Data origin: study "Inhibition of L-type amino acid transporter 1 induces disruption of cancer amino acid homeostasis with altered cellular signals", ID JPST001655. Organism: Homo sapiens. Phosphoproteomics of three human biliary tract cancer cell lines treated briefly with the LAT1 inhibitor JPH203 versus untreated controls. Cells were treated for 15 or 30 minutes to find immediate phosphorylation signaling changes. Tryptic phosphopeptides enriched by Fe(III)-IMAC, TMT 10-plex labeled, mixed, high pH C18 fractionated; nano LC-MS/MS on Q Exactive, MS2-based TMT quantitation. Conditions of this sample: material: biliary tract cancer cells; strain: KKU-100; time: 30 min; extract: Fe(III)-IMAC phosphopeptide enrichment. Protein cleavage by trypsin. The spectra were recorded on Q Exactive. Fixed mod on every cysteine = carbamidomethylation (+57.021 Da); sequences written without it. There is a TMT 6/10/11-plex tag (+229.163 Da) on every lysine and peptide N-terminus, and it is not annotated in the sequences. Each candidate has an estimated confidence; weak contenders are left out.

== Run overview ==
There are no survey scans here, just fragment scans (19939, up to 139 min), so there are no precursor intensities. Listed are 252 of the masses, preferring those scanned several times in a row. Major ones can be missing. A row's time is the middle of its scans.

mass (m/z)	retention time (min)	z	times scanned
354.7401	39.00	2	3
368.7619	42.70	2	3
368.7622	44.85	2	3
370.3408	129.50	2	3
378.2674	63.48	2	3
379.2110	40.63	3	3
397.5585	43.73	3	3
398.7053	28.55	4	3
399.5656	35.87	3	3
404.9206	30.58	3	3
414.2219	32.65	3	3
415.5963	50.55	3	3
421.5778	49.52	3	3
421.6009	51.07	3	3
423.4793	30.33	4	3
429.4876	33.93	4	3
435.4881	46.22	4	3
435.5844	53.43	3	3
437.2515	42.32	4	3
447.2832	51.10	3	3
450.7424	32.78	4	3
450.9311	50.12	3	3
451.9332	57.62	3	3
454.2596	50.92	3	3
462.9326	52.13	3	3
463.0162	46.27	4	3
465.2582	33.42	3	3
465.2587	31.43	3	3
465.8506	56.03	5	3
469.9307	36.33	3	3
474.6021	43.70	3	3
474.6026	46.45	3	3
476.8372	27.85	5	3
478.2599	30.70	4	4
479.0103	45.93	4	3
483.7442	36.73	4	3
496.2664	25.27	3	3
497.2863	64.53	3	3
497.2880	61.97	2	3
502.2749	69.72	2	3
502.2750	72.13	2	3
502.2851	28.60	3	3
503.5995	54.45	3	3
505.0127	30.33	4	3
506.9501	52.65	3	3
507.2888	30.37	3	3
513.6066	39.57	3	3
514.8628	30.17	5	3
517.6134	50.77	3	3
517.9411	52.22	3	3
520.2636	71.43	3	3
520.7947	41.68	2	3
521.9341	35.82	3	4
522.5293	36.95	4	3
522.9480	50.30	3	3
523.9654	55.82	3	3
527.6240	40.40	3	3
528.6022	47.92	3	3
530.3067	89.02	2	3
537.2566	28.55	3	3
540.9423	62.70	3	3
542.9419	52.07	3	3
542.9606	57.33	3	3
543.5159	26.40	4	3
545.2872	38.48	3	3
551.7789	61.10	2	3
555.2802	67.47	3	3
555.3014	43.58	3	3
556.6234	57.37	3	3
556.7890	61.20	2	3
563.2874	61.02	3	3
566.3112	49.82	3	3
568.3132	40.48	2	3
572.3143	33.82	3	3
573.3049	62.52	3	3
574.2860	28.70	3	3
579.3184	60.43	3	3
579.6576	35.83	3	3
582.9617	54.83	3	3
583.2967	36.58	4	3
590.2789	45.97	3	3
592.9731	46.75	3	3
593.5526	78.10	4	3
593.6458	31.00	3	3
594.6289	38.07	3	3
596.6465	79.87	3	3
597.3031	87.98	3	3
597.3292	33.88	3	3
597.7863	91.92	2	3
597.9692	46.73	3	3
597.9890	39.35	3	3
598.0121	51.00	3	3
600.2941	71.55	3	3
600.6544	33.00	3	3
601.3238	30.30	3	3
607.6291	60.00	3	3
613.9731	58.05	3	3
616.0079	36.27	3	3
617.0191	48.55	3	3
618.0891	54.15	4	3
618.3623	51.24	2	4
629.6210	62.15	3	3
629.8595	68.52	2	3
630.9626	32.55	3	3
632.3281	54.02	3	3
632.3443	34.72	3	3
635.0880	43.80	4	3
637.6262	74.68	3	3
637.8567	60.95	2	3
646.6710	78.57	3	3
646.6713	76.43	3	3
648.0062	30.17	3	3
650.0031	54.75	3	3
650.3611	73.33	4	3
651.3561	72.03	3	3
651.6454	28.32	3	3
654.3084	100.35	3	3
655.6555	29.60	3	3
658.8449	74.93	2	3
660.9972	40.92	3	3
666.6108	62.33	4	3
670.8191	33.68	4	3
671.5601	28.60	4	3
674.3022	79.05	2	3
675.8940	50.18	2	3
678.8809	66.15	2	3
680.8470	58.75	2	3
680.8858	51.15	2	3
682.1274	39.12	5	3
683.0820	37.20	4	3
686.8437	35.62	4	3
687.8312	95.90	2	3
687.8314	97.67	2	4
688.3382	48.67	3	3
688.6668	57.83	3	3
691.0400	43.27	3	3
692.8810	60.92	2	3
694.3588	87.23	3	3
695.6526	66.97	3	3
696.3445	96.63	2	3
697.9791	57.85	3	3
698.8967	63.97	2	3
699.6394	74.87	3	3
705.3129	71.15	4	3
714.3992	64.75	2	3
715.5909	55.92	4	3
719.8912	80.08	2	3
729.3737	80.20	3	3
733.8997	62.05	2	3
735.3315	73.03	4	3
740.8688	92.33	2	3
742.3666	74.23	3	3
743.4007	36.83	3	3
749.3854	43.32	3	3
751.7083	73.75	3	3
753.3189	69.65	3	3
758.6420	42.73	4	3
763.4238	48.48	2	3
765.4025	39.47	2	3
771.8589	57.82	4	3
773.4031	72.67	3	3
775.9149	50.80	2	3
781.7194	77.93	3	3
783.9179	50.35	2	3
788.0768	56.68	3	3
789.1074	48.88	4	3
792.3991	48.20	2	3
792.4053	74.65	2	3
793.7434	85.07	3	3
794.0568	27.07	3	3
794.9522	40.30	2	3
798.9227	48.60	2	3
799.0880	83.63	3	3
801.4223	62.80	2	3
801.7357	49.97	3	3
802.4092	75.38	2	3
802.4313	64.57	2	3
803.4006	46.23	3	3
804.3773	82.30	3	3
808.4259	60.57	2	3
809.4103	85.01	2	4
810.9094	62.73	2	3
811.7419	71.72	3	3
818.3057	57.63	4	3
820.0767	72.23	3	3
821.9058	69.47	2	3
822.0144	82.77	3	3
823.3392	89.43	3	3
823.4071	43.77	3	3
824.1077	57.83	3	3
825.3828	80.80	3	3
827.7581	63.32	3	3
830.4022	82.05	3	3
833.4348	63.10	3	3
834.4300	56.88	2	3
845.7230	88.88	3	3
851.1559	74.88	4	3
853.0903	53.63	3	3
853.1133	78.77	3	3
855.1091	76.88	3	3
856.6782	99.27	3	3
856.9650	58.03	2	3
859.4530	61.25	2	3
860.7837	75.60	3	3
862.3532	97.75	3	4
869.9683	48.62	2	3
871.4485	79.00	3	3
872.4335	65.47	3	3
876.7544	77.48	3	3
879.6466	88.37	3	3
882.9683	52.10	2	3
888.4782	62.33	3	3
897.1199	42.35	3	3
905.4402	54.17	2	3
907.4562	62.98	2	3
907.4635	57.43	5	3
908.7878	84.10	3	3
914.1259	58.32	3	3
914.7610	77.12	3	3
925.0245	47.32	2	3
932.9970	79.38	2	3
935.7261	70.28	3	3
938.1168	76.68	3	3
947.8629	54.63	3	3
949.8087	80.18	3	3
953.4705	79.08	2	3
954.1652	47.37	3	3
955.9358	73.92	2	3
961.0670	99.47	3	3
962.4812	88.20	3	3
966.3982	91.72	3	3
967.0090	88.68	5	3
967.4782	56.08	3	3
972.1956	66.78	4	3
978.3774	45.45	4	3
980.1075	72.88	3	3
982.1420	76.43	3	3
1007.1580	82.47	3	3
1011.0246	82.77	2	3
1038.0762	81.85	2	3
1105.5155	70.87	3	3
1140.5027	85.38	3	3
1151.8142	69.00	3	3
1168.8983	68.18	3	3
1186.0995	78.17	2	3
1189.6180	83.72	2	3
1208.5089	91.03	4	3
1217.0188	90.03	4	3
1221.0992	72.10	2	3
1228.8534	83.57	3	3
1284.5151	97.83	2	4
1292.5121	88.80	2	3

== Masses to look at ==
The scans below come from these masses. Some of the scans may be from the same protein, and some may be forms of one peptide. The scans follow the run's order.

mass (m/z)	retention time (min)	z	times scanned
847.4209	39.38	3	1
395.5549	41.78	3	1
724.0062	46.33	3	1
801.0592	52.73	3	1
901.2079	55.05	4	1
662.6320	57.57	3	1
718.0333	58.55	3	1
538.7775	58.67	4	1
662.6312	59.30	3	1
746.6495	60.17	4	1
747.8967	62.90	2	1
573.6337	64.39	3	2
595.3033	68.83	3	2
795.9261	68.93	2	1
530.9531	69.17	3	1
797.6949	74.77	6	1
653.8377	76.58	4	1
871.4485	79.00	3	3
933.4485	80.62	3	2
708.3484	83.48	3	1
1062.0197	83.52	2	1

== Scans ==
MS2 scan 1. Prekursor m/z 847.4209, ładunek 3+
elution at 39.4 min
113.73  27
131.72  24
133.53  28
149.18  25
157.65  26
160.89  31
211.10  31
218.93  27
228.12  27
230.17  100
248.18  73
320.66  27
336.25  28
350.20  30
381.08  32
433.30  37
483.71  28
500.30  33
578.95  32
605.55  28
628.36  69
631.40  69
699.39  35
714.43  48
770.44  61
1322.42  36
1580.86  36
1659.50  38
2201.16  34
Proposed peptides:
1) AAQQAASSSGQGQQAQT[Phospho]PTGK (confidence 0.85)
Fragment matches: 230.17 -> intact tag, 433.30 -> y2, 500.30 -> b3, 628.36 -> b4, 631.40 -> y4, 699.39 -> b5, 714.43 -> y5-H3PO4, 770.44 -> b6

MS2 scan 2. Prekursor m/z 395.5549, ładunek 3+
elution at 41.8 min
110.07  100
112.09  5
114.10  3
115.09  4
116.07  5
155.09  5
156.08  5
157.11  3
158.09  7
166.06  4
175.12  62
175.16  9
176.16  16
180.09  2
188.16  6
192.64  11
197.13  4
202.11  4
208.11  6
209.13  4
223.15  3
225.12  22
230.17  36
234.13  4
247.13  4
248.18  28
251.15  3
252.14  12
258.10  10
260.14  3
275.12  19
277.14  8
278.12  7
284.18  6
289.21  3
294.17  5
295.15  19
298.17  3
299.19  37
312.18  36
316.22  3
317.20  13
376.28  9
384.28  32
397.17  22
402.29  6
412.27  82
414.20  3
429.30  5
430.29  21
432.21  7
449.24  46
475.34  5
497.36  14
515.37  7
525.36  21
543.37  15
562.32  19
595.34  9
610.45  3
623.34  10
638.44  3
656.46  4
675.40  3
Proposed peptides:
1) S[Phospho]LIIHHR (confidence 0.50)
2) S[Phospho]LLLHHR (confidence 0.50)
Fragment matches (best match): 110.07 -> imm H, 112.09 -> imm R-NH3, 157.11 -> y1-H2O, 158.09 -> y1-NH3, 175.12 -> y1, 223.15 -> IH-CO internal, 225.12 -> y3^2, 230.17 -> intact tag, 247.13 -> HH-CO internal, 251.15 -> IH internal, 275.12 -> HH internal, 294.17 -> y2-H2O, 295.15 -> y2-NH3, 312.18 -> y2, 397.17 -> b1, 412.27 -> b2-H3PO4, 432.21 -> y3-NH3, 449.24 -> y3, 525.36 -> b3-H3PO4, 562.32 -> y4, 595.34 -> a3, 623.34 -> b3, 638.44 -> b4-H3PO4, 675.40 -> y5

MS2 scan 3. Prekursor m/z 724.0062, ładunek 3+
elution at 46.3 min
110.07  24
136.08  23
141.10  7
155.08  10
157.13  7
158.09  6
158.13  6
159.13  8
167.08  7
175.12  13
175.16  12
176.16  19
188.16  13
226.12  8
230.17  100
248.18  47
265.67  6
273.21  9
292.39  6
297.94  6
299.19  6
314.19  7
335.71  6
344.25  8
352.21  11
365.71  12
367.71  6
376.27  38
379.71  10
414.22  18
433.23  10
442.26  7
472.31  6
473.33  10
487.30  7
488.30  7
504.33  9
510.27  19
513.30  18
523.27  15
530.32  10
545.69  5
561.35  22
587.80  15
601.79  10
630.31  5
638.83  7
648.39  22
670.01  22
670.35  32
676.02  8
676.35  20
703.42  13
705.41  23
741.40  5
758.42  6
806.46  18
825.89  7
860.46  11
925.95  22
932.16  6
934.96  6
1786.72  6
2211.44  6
Proposed peptides:
1) GSRPMS[Phospho]M[Oxidation]YETGSGQK (confidence 0.95)
2) GSRPMSM[Oxidation]Y[Phospho]ETGSGQK (confidence 0.05)
Fragment matches (best match): 136.08 -> imm Y, 230.17 -> intact tag, 265.67 -> b3^2, 314.19 -> b4^2, 376.27 -> y1, 379.71 -> b5^2, 414.22 -> b6-H3PO4^2, 487.30 -> y2-NH3, 504.33 -> y2, 513.30 -> b3-NH3, 530.32 -> b3, 561.35 -> y3, 648.39 -> y4, 705.41 -> y5, 758.42 -> b5, 806.46 -> y6

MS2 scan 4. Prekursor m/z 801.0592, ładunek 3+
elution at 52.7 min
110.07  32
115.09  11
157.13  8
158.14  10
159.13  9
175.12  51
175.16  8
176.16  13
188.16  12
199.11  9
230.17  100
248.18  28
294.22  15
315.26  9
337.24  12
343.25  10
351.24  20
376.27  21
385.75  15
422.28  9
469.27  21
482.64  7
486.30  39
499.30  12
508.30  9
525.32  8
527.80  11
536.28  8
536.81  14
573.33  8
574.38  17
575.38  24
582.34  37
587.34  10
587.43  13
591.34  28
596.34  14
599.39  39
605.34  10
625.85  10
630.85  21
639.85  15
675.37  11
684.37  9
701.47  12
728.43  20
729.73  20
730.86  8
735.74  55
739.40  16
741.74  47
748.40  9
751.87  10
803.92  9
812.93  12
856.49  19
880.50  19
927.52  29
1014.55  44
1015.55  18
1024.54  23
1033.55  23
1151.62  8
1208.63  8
Proposed peptides:
1) KNS[Phospho]TGS[Phospho]GHSAQELPTIR (confidence 0.65)
2) KNS[Phospho]T[Phospho]GSGHSAQELPTIR (confidence 0.20)
3) KNS[Phospho]TGSGHS[Phospho]AQELPTIR (confidence 0.10)
Fragment matches (best match): 110.07 -> imm H, 175.12 -> y1, 230.17 -> intact tag, 294.22 -> b1^2, 351.24 -> b2^2, 385.75 -> b3-H3PO4^2, 469.27 -> y4-NH3, 486.30 -> y4, 587.43 -> b1, 599.39 -> y5, 701.47 -> b2, 728.43 -> y6, 856.49 -> y7, 927.52 -> y8, 1014.55 -> y9, 1151.62 -> y10, 1208.63 -> y11

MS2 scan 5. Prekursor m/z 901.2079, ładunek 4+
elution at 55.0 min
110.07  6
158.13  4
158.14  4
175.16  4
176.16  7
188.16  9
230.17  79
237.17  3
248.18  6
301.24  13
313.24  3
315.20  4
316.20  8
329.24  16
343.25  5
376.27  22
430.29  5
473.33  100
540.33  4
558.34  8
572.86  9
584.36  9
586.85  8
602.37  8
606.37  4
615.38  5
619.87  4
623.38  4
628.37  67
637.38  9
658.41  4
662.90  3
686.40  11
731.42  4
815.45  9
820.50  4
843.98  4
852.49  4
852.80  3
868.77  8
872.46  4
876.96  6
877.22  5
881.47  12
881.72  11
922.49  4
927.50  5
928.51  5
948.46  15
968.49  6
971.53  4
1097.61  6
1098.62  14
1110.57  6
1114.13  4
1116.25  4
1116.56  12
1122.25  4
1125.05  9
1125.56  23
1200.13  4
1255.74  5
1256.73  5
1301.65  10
Proposed peptides:
1) VTQQEKT[Phospho]PPPRPSPLEAGSDGCEEPK (confidence 0.80)
2) VTQQEKTPPPRPS[Phospho]PLEAGSDGCEEPK (confidence 0.05)
Fragment matches (best match): 230.17 -> intact tag, 237.17 -> y2^2, 301.24 -> a1, 329.24 -> b1, 376.27 -> y1, 430.29 -> b2, 473.33 -> y2, 540.33 -> b3-H2O, 558.34 -> b3, 584.36 -> y3-H2O, 586.85 -> b6^2, 602.37 -> y3, 628.37 -> b7-H3PO4^2, 658.41 -> a4, 686.40 -> b4, 731.42 -> y4, 815.45 -> b5, 948.46 -> y6, 1125.05 -> y19^2, 1125.56 -> y19^2 13C, 1255.74 -> b7-H3PO4

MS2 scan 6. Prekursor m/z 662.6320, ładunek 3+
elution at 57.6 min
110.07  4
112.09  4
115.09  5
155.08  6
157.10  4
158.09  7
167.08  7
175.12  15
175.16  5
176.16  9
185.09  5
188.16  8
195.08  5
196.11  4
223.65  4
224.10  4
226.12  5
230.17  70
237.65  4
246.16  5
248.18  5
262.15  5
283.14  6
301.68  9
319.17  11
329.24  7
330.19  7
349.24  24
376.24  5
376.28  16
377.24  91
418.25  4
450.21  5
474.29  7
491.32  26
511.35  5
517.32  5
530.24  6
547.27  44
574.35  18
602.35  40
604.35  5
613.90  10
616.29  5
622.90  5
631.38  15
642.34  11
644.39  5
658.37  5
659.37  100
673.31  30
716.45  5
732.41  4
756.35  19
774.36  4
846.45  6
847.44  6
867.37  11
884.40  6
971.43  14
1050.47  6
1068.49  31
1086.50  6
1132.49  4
Proposed peptides:
1) FPQGPPSQM[Oxidation]GS[Phospho]PMGSR (confidence 0.98)
Fragment matches: 112.09 -> imm R-NH3, 155.08 -> GP internal, 157.10 -> PS-CO internal, 158.09 -> y1-NH3, 167.08 -> PS-H2O internal, 175.12 -> y1, 185.09 -> PS internal, 226.12 -> PQ internal, 230.17 -> intact tag, 262.15 -> y2, 283.14 -> PQG internal, 319.17 -> y3, 349.24 -> a1, 377.24 -> b1, 450.21 -> y4, 474.29 -> b2, 530.24 -> y5-NH3, 547.27 -> y5, 574.35 -> a3, 602.35 -> b3, 616.29 -> y6-H3PO4, 631.38 -> a4, 642.34 -> b4-NH3, 659.37 -> b4, 673.31 -> y7-H3PO4, 756.35 -> y15-H3PO4^2, 1132.49 -> y11-H3PO4

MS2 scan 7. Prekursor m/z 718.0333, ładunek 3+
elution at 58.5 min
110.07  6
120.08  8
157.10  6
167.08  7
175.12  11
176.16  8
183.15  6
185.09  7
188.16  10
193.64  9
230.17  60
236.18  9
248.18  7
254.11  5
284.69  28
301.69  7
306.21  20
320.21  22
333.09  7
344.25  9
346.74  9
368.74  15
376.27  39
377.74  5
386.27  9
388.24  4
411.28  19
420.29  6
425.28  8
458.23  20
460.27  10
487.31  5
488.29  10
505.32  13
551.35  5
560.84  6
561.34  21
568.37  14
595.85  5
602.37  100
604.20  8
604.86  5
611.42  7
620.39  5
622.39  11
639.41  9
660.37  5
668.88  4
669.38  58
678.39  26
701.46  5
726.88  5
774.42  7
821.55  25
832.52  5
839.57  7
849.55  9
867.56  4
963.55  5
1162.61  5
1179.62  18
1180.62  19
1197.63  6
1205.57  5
Proposed peptides:
1) RLS[Phospho]APLPSSCGDPEK (confidence 0.99)
Fragment matches: 193.64 -> b1^2, 230.17 -> intact tag, 284.69 -> b3-H3PO4^2, 301.69 -> y3^2, 320.21 -> b4-H3PO4^2, 333.09 -> CGD internal, 368.74 -> b5-H3PO4^2, 376.27 -> y1, 386.27 -> b1, 425.28 -> b6-H3PO4^2, 487.31 -> y2-H2O, 488.29 -> y2-NH3, 505.32 -> y2, 560.84 -> b9-H3PO4^2, 568.37 -> b3-H3PO4, 602.37 -> y3, 604.20 -> PSSCGD internal, 639.41 -> b4-H3PO4, 726.88 -> b12-H3PO4^2, 774.42 -> y5, 849.55 -> b6-H3PO4, 1205.57 -> y9

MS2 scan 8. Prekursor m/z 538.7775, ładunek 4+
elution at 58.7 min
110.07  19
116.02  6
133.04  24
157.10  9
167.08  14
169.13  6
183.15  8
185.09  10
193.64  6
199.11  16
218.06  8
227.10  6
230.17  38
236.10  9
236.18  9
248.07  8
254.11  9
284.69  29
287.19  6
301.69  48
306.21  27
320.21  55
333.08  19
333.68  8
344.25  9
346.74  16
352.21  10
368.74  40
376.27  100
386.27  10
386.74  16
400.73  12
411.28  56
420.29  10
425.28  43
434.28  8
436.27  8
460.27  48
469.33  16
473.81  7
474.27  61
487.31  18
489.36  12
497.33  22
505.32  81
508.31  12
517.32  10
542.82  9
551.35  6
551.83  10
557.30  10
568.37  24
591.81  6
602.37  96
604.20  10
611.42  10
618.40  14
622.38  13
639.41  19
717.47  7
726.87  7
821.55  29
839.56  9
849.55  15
Same neutral mass as scan 7, in a different charge state and at about the same time. Shared peaks include scan 7's b1, b1^2, y1, y2, y3 and y3^2.
Proposed peptides:
1) RLS[Phospho]APLPSSCGDPEK (confidence 0.99)
Fragment matches: 133.04 -> imm C(cam), 157.10 -> PS-CO internal, 167.08 -> PS-H2O internal, 185.09 -> PS internal, 193.64 -> b1^2, 199.11 -> PE-CO internal, 218.06 -> CG internal, 227.10 -> PE internal, 230.17 -> intact tag, 248.07 -> SC internal, 284.69 -> b3-H3PO4^2, 301.69 -> y3^2, 320.21 -> b4-H3PO4^2, 333.08 -> CGD internal, 333.68 -> b3^2, 368.74 -> b5-H3PO4^2, 376.27 -> y1, 386.27 -> b1, 425.28 -> b6-H3PO4^2, 473.81 -> b7-H3PO4^2, 474.27 -> b6^2, 487.31 -> y2-H2O, 505.32 -> y2, 517.32 -> b8-H3PO4^2, 557.30 -> b8-H2O^2, 568.37 -> b3-H3PO4, 602.37 -> y3, 604.20 -> PSSCGD internal, 639.41 -> b4-H3PO4, 726.87 -> b12-H3PO4^2, 849.55 -> b6-H3PO4

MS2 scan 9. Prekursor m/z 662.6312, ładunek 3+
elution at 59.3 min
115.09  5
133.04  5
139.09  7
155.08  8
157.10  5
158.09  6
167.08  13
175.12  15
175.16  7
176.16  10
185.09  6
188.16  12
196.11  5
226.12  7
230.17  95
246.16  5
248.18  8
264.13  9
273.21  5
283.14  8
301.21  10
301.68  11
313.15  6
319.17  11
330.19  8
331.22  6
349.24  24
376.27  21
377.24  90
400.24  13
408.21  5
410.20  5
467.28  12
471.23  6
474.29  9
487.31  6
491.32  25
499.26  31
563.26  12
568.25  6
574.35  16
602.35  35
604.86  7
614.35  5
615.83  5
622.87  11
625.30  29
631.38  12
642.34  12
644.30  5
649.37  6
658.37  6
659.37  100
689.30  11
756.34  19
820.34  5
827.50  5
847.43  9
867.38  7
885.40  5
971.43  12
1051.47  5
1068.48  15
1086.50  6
Same precursor as scan 6, but 2 min later. A modification may sit on another residue here, which would move the fragments between the two sites. Recurring here: that scan's b1, b2, b3, b4, y1 and y3.
Proposed peptides:
1) FPQGPPSQMGS[Phospho]PM[Oxidation]GSR (confidence 0.98)
Fragment matches: 155.08 -> GP internal, 157.10 -> PS-CO internal, 158.09 -> y1-NH3, 167.08 -> PS-H2O internal, 175.12 -> y1, 185.09 -> PS internal, 226.12 -> PQ internal, 230.17 -> intact tag, 283.14 -> PQG internal, 313.15 -> PSQ internal, 319.17 -> y3, 349.24 -> a1, 377.24 -> b1, 410.20 -> PPSQ internal, 474.29 -> b2, 499.26 -> y5-CH4SO, 563.26 -> y5, 574.35 -> a3, 602.35 -> b3, 631.38 -> a4, 642.34 -> b4-NH3, 659.37 -> b4, 689.30 -> y7-H3PO4, 756.34 -> y15-H3PO4^2, 820.34 -> y8-H3PO4

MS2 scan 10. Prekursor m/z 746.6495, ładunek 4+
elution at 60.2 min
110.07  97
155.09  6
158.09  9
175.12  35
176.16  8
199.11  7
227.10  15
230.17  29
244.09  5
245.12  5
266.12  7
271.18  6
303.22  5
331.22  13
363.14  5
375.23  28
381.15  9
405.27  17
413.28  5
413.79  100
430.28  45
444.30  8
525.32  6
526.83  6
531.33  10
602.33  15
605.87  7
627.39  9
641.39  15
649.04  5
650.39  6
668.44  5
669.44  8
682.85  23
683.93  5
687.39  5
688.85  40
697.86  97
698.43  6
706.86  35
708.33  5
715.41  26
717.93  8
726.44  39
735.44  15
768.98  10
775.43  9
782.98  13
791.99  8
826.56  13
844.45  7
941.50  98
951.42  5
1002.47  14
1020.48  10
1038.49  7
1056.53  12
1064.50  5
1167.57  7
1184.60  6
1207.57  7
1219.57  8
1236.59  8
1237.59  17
Proposed peptides:
1) RKT[Phospho]PEASAIGLHQDPELGDAALR (confidence 0.99)
Fragment matches: 110.07 -> imm H, 158.09 -> y1-NH3, 175.12 -> y1, 199.11 -> PE-CO internal, 227.10 -> PE internal, 230.17 -> intact tag, 244.09 -> QD internal, 266.12 -> HQ internal, 271.18 -> y2-NH3, 381.15 -> HQD internal, 413.79 -> b3-H3PO4^2, 430.28 -> y4, 526.83 -> b5-H3PO4^2, 602.33 -> y6, 605.87 -> b7-H3PO4^2, 641.39 -> b8-H3PO4^2, 715.41 -> y7, 726.44 -> b10-H3PO4^2, 775.43 -> b10^2, 782.98 -> b11-H3PO4^2, 826.56 -> b3-H3PO4, 844.45 -> y8, 941.50 -> y9, 1056.53 -> y10, 1167.57 -> y11-NH3, 1184.60 -> y11

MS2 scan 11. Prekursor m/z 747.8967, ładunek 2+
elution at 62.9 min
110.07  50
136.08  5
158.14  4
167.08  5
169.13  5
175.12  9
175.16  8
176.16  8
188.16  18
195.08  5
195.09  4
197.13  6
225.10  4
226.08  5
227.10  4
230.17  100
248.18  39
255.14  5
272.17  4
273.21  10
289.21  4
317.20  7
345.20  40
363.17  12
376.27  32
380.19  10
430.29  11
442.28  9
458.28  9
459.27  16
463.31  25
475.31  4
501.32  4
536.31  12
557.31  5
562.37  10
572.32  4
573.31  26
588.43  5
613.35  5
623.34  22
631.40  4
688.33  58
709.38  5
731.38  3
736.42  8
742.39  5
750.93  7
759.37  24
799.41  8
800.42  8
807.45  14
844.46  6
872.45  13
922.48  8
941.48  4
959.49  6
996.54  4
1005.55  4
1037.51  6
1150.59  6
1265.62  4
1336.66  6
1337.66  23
Proposed peptides:
1) DLDDALSCK (confidence 0.99)
Fragment matches: 230.17 -> intact tag, 317.20 -> a1, 345.20 -> b1, 376.27 -> y1, 430.29 -> a2, 458.28 -> b2, 536.31 -> y2, 573.31 -> b3, 623.34 -> y3, 688.33 -> b4, 731.38 -> a5, 736.42 -> y4, 759.37 -> b5, 807.45 -> y5, 844.46 -> a6, 872.45 -> b6, 922.48 -> y6, 941.48 -> b7-H2O, 959.49 -> b7, 1037.51 -> y7, 1150.59 -> y8

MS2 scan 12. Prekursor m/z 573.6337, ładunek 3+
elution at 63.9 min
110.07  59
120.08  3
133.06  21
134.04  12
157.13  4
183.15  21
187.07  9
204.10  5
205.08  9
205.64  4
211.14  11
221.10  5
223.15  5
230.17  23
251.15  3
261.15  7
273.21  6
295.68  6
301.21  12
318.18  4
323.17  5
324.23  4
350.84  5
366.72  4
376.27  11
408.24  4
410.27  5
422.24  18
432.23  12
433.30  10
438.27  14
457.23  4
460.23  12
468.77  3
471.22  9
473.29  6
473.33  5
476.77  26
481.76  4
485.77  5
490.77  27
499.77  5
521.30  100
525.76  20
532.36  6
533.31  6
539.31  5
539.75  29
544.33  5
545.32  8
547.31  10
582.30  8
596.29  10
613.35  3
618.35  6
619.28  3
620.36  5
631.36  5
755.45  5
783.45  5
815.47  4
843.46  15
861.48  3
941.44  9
Proposed peptides: not identified

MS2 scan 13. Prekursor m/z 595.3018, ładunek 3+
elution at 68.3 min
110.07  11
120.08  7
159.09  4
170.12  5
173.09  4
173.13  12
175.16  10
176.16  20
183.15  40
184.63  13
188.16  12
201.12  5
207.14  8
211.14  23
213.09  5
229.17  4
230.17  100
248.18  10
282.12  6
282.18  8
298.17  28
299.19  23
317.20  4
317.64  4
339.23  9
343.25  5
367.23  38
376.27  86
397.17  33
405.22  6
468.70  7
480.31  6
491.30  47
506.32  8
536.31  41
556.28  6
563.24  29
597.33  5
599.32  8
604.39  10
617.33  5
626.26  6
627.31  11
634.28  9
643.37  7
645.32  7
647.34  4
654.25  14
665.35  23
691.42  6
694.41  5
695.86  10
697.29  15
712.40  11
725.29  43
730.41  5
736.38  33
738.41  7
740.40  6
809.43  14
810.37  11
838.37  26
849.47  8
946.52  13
Proposed peptides:
1) S[Phospho]PCALPLAECK (confidence 0.99)
Fragment matches: 230.17 -> intact tag, 282.18 -> ALP internal, 376.27 -> y1, 397.17 -> b1, 536.31 -> y2, 556.28 -> b3-H3PO4, 626.26 -> a3, 627.31 -> b4-H3PO4, 647.34 -> y3-H2O, 654.25 -> b3, 665.35 -> y3, 697.29 -> a4, 725.29 -> b4, 736.38 -> y4, 740.40 -> b5-H3PO4, 810.37 -> a5, 838.37 -> b5, 849.47 -> y5, 946.52 -> y6

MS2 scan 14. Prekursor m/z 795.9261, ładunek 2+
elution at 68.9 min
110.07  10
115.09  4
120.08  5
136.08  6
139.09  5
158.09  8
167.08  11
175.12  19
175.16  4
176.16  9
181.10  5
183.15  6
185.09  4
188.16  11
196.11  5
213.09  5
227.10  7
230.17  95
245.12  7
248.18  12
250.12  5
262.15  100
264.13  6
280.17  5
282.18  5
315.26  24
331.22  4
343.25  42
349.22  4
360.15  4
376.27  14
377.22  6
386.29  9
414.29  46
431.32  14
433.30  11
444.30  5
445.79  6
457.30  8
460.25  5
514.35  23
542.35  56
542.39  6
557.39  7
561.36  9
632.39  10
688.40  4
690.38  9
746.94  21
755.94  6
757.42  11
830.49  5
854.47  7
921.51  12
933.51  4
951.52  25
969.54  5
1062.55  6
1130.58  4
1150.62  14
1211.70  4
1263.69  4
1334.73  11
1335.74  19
Proposed peptides:
1) LAQPPS[Phospho]LVVDSR (confidence 0.99)
Fragment matches: 158.09 -> y1-NH3, 175.12 -> y1, 230.17 -> intact tag, 245.12 -> y2-NH3, 262.15 -> y2, 315.26 -> a1, 343.25 -> b1, 360.15 -> y3-NH3, 386.29 -> a2, 414.29 -> b2, 514.35 -> a3, 542.35 -> b3, 688.40 -> y6, 746.94 -> precursor-H3PO4^2, 757.42 -> y7-H3PO4, 854.47 -> y8-H3PO4, 951.52 -> y9-H3PO4, 1150.62 -> y11-H3PO4

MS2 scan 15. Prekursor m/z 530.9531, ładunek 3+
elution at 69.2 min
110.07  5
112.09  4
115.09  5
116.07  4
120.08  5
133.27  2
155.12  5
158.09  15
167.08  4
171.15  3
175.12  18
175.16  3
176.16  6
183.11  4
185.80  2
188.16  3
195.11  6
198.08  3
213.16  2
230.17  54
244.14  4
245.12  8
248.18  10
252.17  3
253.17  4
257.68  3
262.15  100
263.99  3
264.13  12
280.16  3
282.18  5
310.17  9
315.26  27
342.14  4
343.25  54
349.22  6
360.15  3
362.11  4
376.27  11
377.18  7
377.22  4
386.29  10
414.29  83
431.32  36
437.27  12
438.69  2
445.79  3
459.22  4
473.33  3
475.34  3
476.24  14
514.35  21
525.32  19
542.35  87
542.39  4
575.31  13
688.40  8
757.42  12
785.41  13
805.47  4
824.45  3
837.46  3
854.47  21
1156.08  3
Same neutral mass as scan 14, at another charge and at about the same time. The peaks in common include scan 14's b1, b2, b3, y1, y2 and y6.
Proposed peptides:
1) LAQPPS[Phospho]LVVDSR (confidence 0.99)
Fragment matches: 112.09 -> imm R-NH3, 158.09 -> y1-NH3, 175.12 -> y1, 195.11 -> PP internal, 213.16 -> LV internal, 230.17 -> intact tag, 244.14 -> y2-H2O, 245.12 -> y2-NH3, 262.15 -> y2, 315.26 -> a1, 343.25 -> b1, 360.15 -> y3-NH3, 362.11 -> PPS[Phospho] internal, 377.18 -> y3, 386.29 -> a2, 414.29 -> b2, 459.22 -> y4-NH3, 476.24 -> y4, 514.35 -> a3, 525.32 -> b3-NH3, 542.35 -> b3, 575.31 -> y5, 688.40 -> y6, 757.42 -> y7-H3PO4, 805.47 -> b6-H3PO4, 854.47 -> y8-H3PO4

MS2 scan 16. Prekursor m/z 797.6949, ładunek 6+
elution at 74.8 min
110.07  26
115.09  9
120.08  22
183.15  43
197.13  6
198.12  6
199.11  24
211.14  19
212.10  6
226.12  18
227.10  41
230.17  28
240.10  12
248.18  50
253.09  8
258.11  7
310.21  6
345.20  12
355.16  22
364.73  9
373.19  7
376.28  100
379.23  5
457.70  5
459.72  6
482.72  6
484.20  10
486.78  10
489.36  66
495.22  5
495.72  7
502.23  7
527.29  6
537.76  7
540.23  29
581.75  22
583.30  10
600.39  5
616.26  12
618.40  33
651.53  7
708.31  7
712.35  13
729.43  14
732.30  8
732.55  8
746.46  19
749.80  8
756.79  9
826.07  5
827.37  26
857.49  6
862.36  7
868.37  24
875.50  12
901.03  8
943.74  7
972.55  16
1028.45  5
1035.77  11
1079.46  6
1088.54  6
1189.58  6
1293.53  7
Proposed peptides: none found

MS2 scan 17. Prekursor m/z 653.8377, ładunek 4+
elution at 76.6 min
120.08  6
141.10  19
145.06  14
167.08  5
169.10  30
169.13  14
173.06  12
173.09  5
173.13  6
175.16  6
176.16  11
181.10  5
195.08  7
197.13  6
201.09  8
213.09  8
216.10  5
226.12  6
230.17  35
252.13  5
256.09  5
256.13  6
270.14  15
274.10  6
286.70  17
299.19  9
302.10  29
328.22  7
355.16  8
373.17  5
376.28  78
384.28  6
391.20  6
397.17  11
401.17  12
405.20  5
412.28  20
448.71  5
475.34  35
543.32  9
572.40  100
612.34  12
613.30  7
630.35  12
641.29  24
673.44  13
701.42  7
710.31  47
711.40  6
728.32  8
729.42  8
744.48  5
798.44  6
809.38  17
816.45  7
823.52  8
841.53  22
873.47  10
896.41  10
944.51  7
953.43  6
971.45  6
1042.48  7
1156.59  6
Proposed peptides:
1) S[Phospho]LMSVSGAETVN[Deamidated]GEVPATPVK (confidence 0.85)
2) S[Phospho]LMSVSGAETVNGEVPATPVK selected as M+1 (confidence 0.05)
Fragment matches (best match): 141.10 -> PA-CO internal, 145.06 -> SG internal, 169.10 -> PA internal, 169.13 -> VP-CO internal, 173.06 -> N[Deamidated]G internal, 173.09 -> AT internal, 197.13 -> VP internal, 201.09 -> AE internal, 216.10 -> SGA internal, 230.17 -> intact tag, 252.13 -> PAT-H2O internal, 270.14 -> PAT internal, 286.70 -> y3^2, 302.10 -> N[Deamidated]GE internal, 328.22 -> y4-H2O^2, 373.17 -> TVN[Deamidated]G internal, 376.28 -> y1, 397.17 -> b1, 401.17 -> VN[Deamidated]GE internal, 412.28 -> b2-H3PO4, 475.34 -> y2, 543.32 -> b3-H3PO4, 572.40 -> y3, 613.30 -> a3, 630.35 -> b4-H3PO4, 641.29 -> b3, 673.44 -> y4, 710.31 -> b4-H2O, 728.32 -> b4, 729.42 -> b5-H3PO4, 744.48 -> y5, 809.38 -> b5-H2O, 816.45 -> b6-H3PO4, 823.52 -> y6-H2O, 841.53 -> y6, 873.47 -> b7-H3PO4, 896.41 -> b6-H2O, 944.51 -> b8-H3PO4, 953.43 -> b7-H2O, 971.45 -> b7, 1042.48 -> b8

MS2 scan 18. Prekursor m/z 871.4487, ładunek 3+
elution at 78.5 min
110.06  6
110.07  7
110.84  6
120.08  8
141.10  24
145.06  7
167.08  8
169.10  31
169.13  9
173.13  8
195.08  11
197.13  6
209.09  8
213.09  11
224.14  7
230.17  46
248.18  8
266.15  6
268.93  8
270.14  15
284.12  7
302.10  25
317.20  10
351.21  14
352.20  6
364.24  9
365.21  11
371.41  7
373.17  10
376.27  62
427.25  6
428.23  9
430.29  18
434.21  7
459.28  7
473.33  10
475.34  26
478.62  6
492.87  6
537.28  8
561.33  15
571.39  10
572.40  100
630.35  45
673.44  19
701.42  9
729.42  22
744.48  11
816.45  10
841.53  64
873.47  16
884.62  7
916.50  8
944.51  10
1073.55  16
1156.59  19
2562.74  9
Same neutral mass as scan 17, in a different charge state, but 2 min later. A modification may sit on another residue here, which would move the fragments between the two sites. The peaks in common include scan 17's y1, y2, y3, y4, y5 and y6.
Proposed peptides:
1) SLMS[Phospho]VSGAETVN[Deamidated]GEVPATPVK (confidence 0.80)
2) SLMS[Phospho]VSGAETVNGEVPATPVK selected as M+1 (confidence 0.10)
Fragment matches (best match): 141.10 -> PA-CO internal, 145.06 -> SG internal, 169.10 -> PA internal, 169.13 -> VP-CO internal, 197.13 -> VP internal, 230.17 -> intact tag, 270.14 -> PAT internal, 302.10 -> N[Deamidated]GE internal, 317.20 -> b1, 373.17 -> TVN[Deamidated]G internal, 376.27 -> y1, 430.29 -> b2, 475.34 -> y2, 561.33 -> b3, 572.40 -> y3, 630.35 -> b4-H3PO4, 673.44 -> y4, 729.42 -> b5-H3PO4, 744.48 -> y5, 816.45 -> b6-H3PO4, 841.53 -> y6, 873.47 -> b7-H3PO4, 944.51 -> b8-H3PO4, 1073.55 -> b9-H3PO4

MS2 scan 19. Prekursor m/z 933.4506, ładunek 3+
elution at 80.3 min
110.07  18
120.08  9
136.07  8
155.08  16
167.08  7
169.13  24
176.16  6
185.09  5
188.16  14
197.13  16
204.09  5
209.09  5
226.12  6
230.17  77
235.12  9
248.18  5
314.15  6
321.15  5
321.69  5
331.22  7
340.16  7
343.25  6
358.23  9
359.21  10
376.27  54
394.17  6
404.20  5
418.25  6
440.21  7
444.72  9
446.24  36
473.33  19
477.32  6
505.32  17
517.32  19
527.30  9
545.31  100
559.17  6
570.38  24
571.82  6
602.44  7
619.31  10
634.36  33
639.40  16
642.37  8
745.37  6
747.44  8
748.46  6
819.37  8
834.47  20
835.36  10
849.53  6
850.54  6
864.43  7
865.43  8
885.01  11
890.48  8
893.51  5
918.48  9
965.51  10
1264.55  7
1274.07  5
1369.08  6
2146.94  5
Proposed peptides: no peptide assigned

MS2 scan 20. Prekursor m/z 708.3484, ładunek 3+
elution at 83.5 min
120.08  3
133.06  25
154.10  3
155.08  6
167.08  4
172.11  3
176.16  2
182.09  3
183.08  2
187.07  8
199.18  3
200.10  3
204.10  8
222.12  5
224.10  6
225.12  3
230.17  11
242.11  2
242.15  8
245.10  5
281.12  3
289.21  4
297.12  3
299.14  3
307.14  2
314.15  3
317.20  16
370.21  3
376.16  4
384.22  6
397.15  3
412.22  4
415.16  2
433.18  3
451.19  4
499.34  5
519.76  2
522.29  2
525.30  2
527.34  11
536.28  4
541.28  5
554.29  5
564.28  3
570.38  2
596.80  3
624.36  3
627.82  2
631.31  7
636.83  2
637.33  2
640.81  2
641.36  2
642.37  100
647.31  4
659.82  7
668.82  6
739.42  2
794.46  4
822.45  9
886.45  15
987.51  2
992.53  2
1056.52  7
Proposed peptides:
1) SPLDPM[Oxidation]TS[Phospho]PGSGLILQAN (confidence 0.85)
2) SPLDPM[Oxidation]TSPGS[Phospho]GLILQAN (confidence 0.10)
Fragment matches (best match): 133.06 -> y1, 155.08 -> PG internal, 172.11 -> QA-CO internal, 187.07 -> y2-NH3, 200.10 -> QA internal, 204.10 -> y2, 224.10 -> PGS-H2O internal, 230.17 -> intact tag, 242.11 -> PGS internal, 242.15 -> LQ internal, 245.10 -> PM[Oxidation] internal, 289.21 -> a1, 299.14 -> PGSG internal, 314.15 -> y3-H2O, 317.20 -> b1, 412.22 -> PGSGL internal, 499.34 -> a3, 525.30 -> PGSGLI internal, 527.34 -> b3, 624.36 -> b4-H2O, 642.37 -> b4, 739.42 -> b5, 822.45 -> b6-CH4SO, 886.45 -> b6, 987.51 -> b7, 1056.52 -> b8-H3PO4

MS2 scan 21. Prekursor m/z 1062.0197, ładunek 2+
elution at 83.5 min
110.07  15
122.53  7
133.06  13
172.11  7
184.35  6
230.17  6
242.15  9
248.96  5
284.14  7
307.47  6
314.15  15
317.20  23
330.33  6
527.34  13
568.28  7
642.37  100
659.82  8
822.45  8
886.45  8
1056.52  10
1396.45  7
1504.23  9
Same neutral mass as scan 20, at another charge and at about the same time. The peaks in common include that scan's b1, b3, b4, b6 and y1.
Proposed peptides:
1) SPLDPM[Oxidation]TS[Phospho]PGSGLILQAN (confidence 0.70)
2) SPLDPM[Oxidation]T[Phospho]SPGSGLILQAN (confidence 0.10)
3) SPLDPM[Oxidation]TSPGS[Phospho]GLILQAN (confidence 0.10)
Fragment matches (best match): 133.06 -> y1, 230.17 -> intact tag, 242.15 -> LQ internal, 314.15 -> y3-H2O, 317.20 -> b1, 527.34 -> b3, 642.37 -> b4, 822.45 -> b6-CH4SO, 886.45 -> b6, 1056.52 -> b8-H3PO4

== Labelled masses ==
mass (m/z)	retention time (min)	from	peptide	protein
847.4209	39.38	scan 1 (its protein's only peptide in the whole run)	AAQQAASSSGQGQQAQT[Phospho]PTGK	CSNK1A1 (rests on one peptide)
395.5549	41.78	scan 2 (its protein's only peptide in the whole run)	S[Phospho]LIIHHR (I or L uncertain)	ARHGAP40 (or a close relative) (rests on one peptide)
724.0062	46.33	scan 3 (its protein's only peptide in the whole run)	GSRPMS[Phospho]M[Oxidation]YETGSGQK (site uncertain)	GIT2 (rests on one peptide)
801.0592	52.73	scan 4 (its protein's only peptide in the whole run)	KNS[Phospho]TGS[Phospho]GHSAQELPTIR (site uncertain)	URI1 (rests on one peptide)
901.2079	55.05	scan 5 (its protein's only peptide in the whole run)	VTQQEKT[Phospho]PPPRPSPLEAGSDGCEEPK (site uncertain)	SPINDOC (rests on one peptide)
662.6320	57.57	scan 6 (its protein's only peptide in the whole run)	FPQGPPSQM[Oxidation]GS[Phospho]PMGSR	PSPC1 (rests on one peptide)
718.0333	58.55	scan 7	RLS[Phospho]APLPSSCGDPEK	RNF31
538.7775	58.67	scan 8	RLS[Phospho]APLPSSCGDPEK	RNF31
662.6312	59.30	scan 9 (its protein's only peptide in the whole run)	FPQGPPSQMGS[Phospho]PM[Oxidation]GSR	PSPC1 (rests on one peptide)
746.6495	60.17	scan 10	RKT[Phospho]PEASAIGLHQDPELGDAALR	MTMR3
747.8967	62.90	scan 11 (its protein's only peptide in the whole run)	DLDDALSCK	DIS3L2 (rests on one peptide)
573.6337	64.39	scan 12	unlabelled	-
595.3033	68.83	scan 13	S[Phospho]PCALPLAECK	MTMR3
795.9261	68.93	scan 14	LAQPPS[Phospho]LVVDSR	RNF31
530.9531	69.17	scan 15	LAQPPS[Phospho]LVVDSR	RNF31
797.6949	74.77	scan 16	unlabelled	-
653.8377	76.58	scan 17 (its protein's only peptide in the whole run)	S[Phospho]LMSVSGAETVN[Deamidated]GEVPATPVK	RELL1 (rests on one peptide)
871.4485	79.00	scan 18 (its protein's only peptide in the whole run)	SLMS[Phospho]VSGAETVN[Deamidated]GEVPATPVK (uncertain)	RELL1 (rests on one peptide)
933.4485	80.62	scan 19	unlabelled	-
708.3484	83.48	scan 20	SPLDPM[Oxidation]TS[Phospho]PGSGLILQAN (site uncertain)	PDE4D
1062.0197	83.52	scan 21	SPLDPM[Oxidation]TS[Phospho]PGSGLILQAN (site uncertain)	PDE4D

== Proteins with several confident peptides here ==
- Scans 7, 8, 14 and 15: 2 peptides of E3 ubiquitin-protein ligase RNF31 (RNF31, Q96EP0). These scans cover residues 378-389 and 464-478 of its 1072 residues.
- Scans 10 and 13: 2 peptides of Phosphatidylinositol-3,5-bisphosphate 3-phosphatase MTMR3 (MTMR3, Q13615). These scans cover residues 729-751 and 913-923 of its 1198 residues.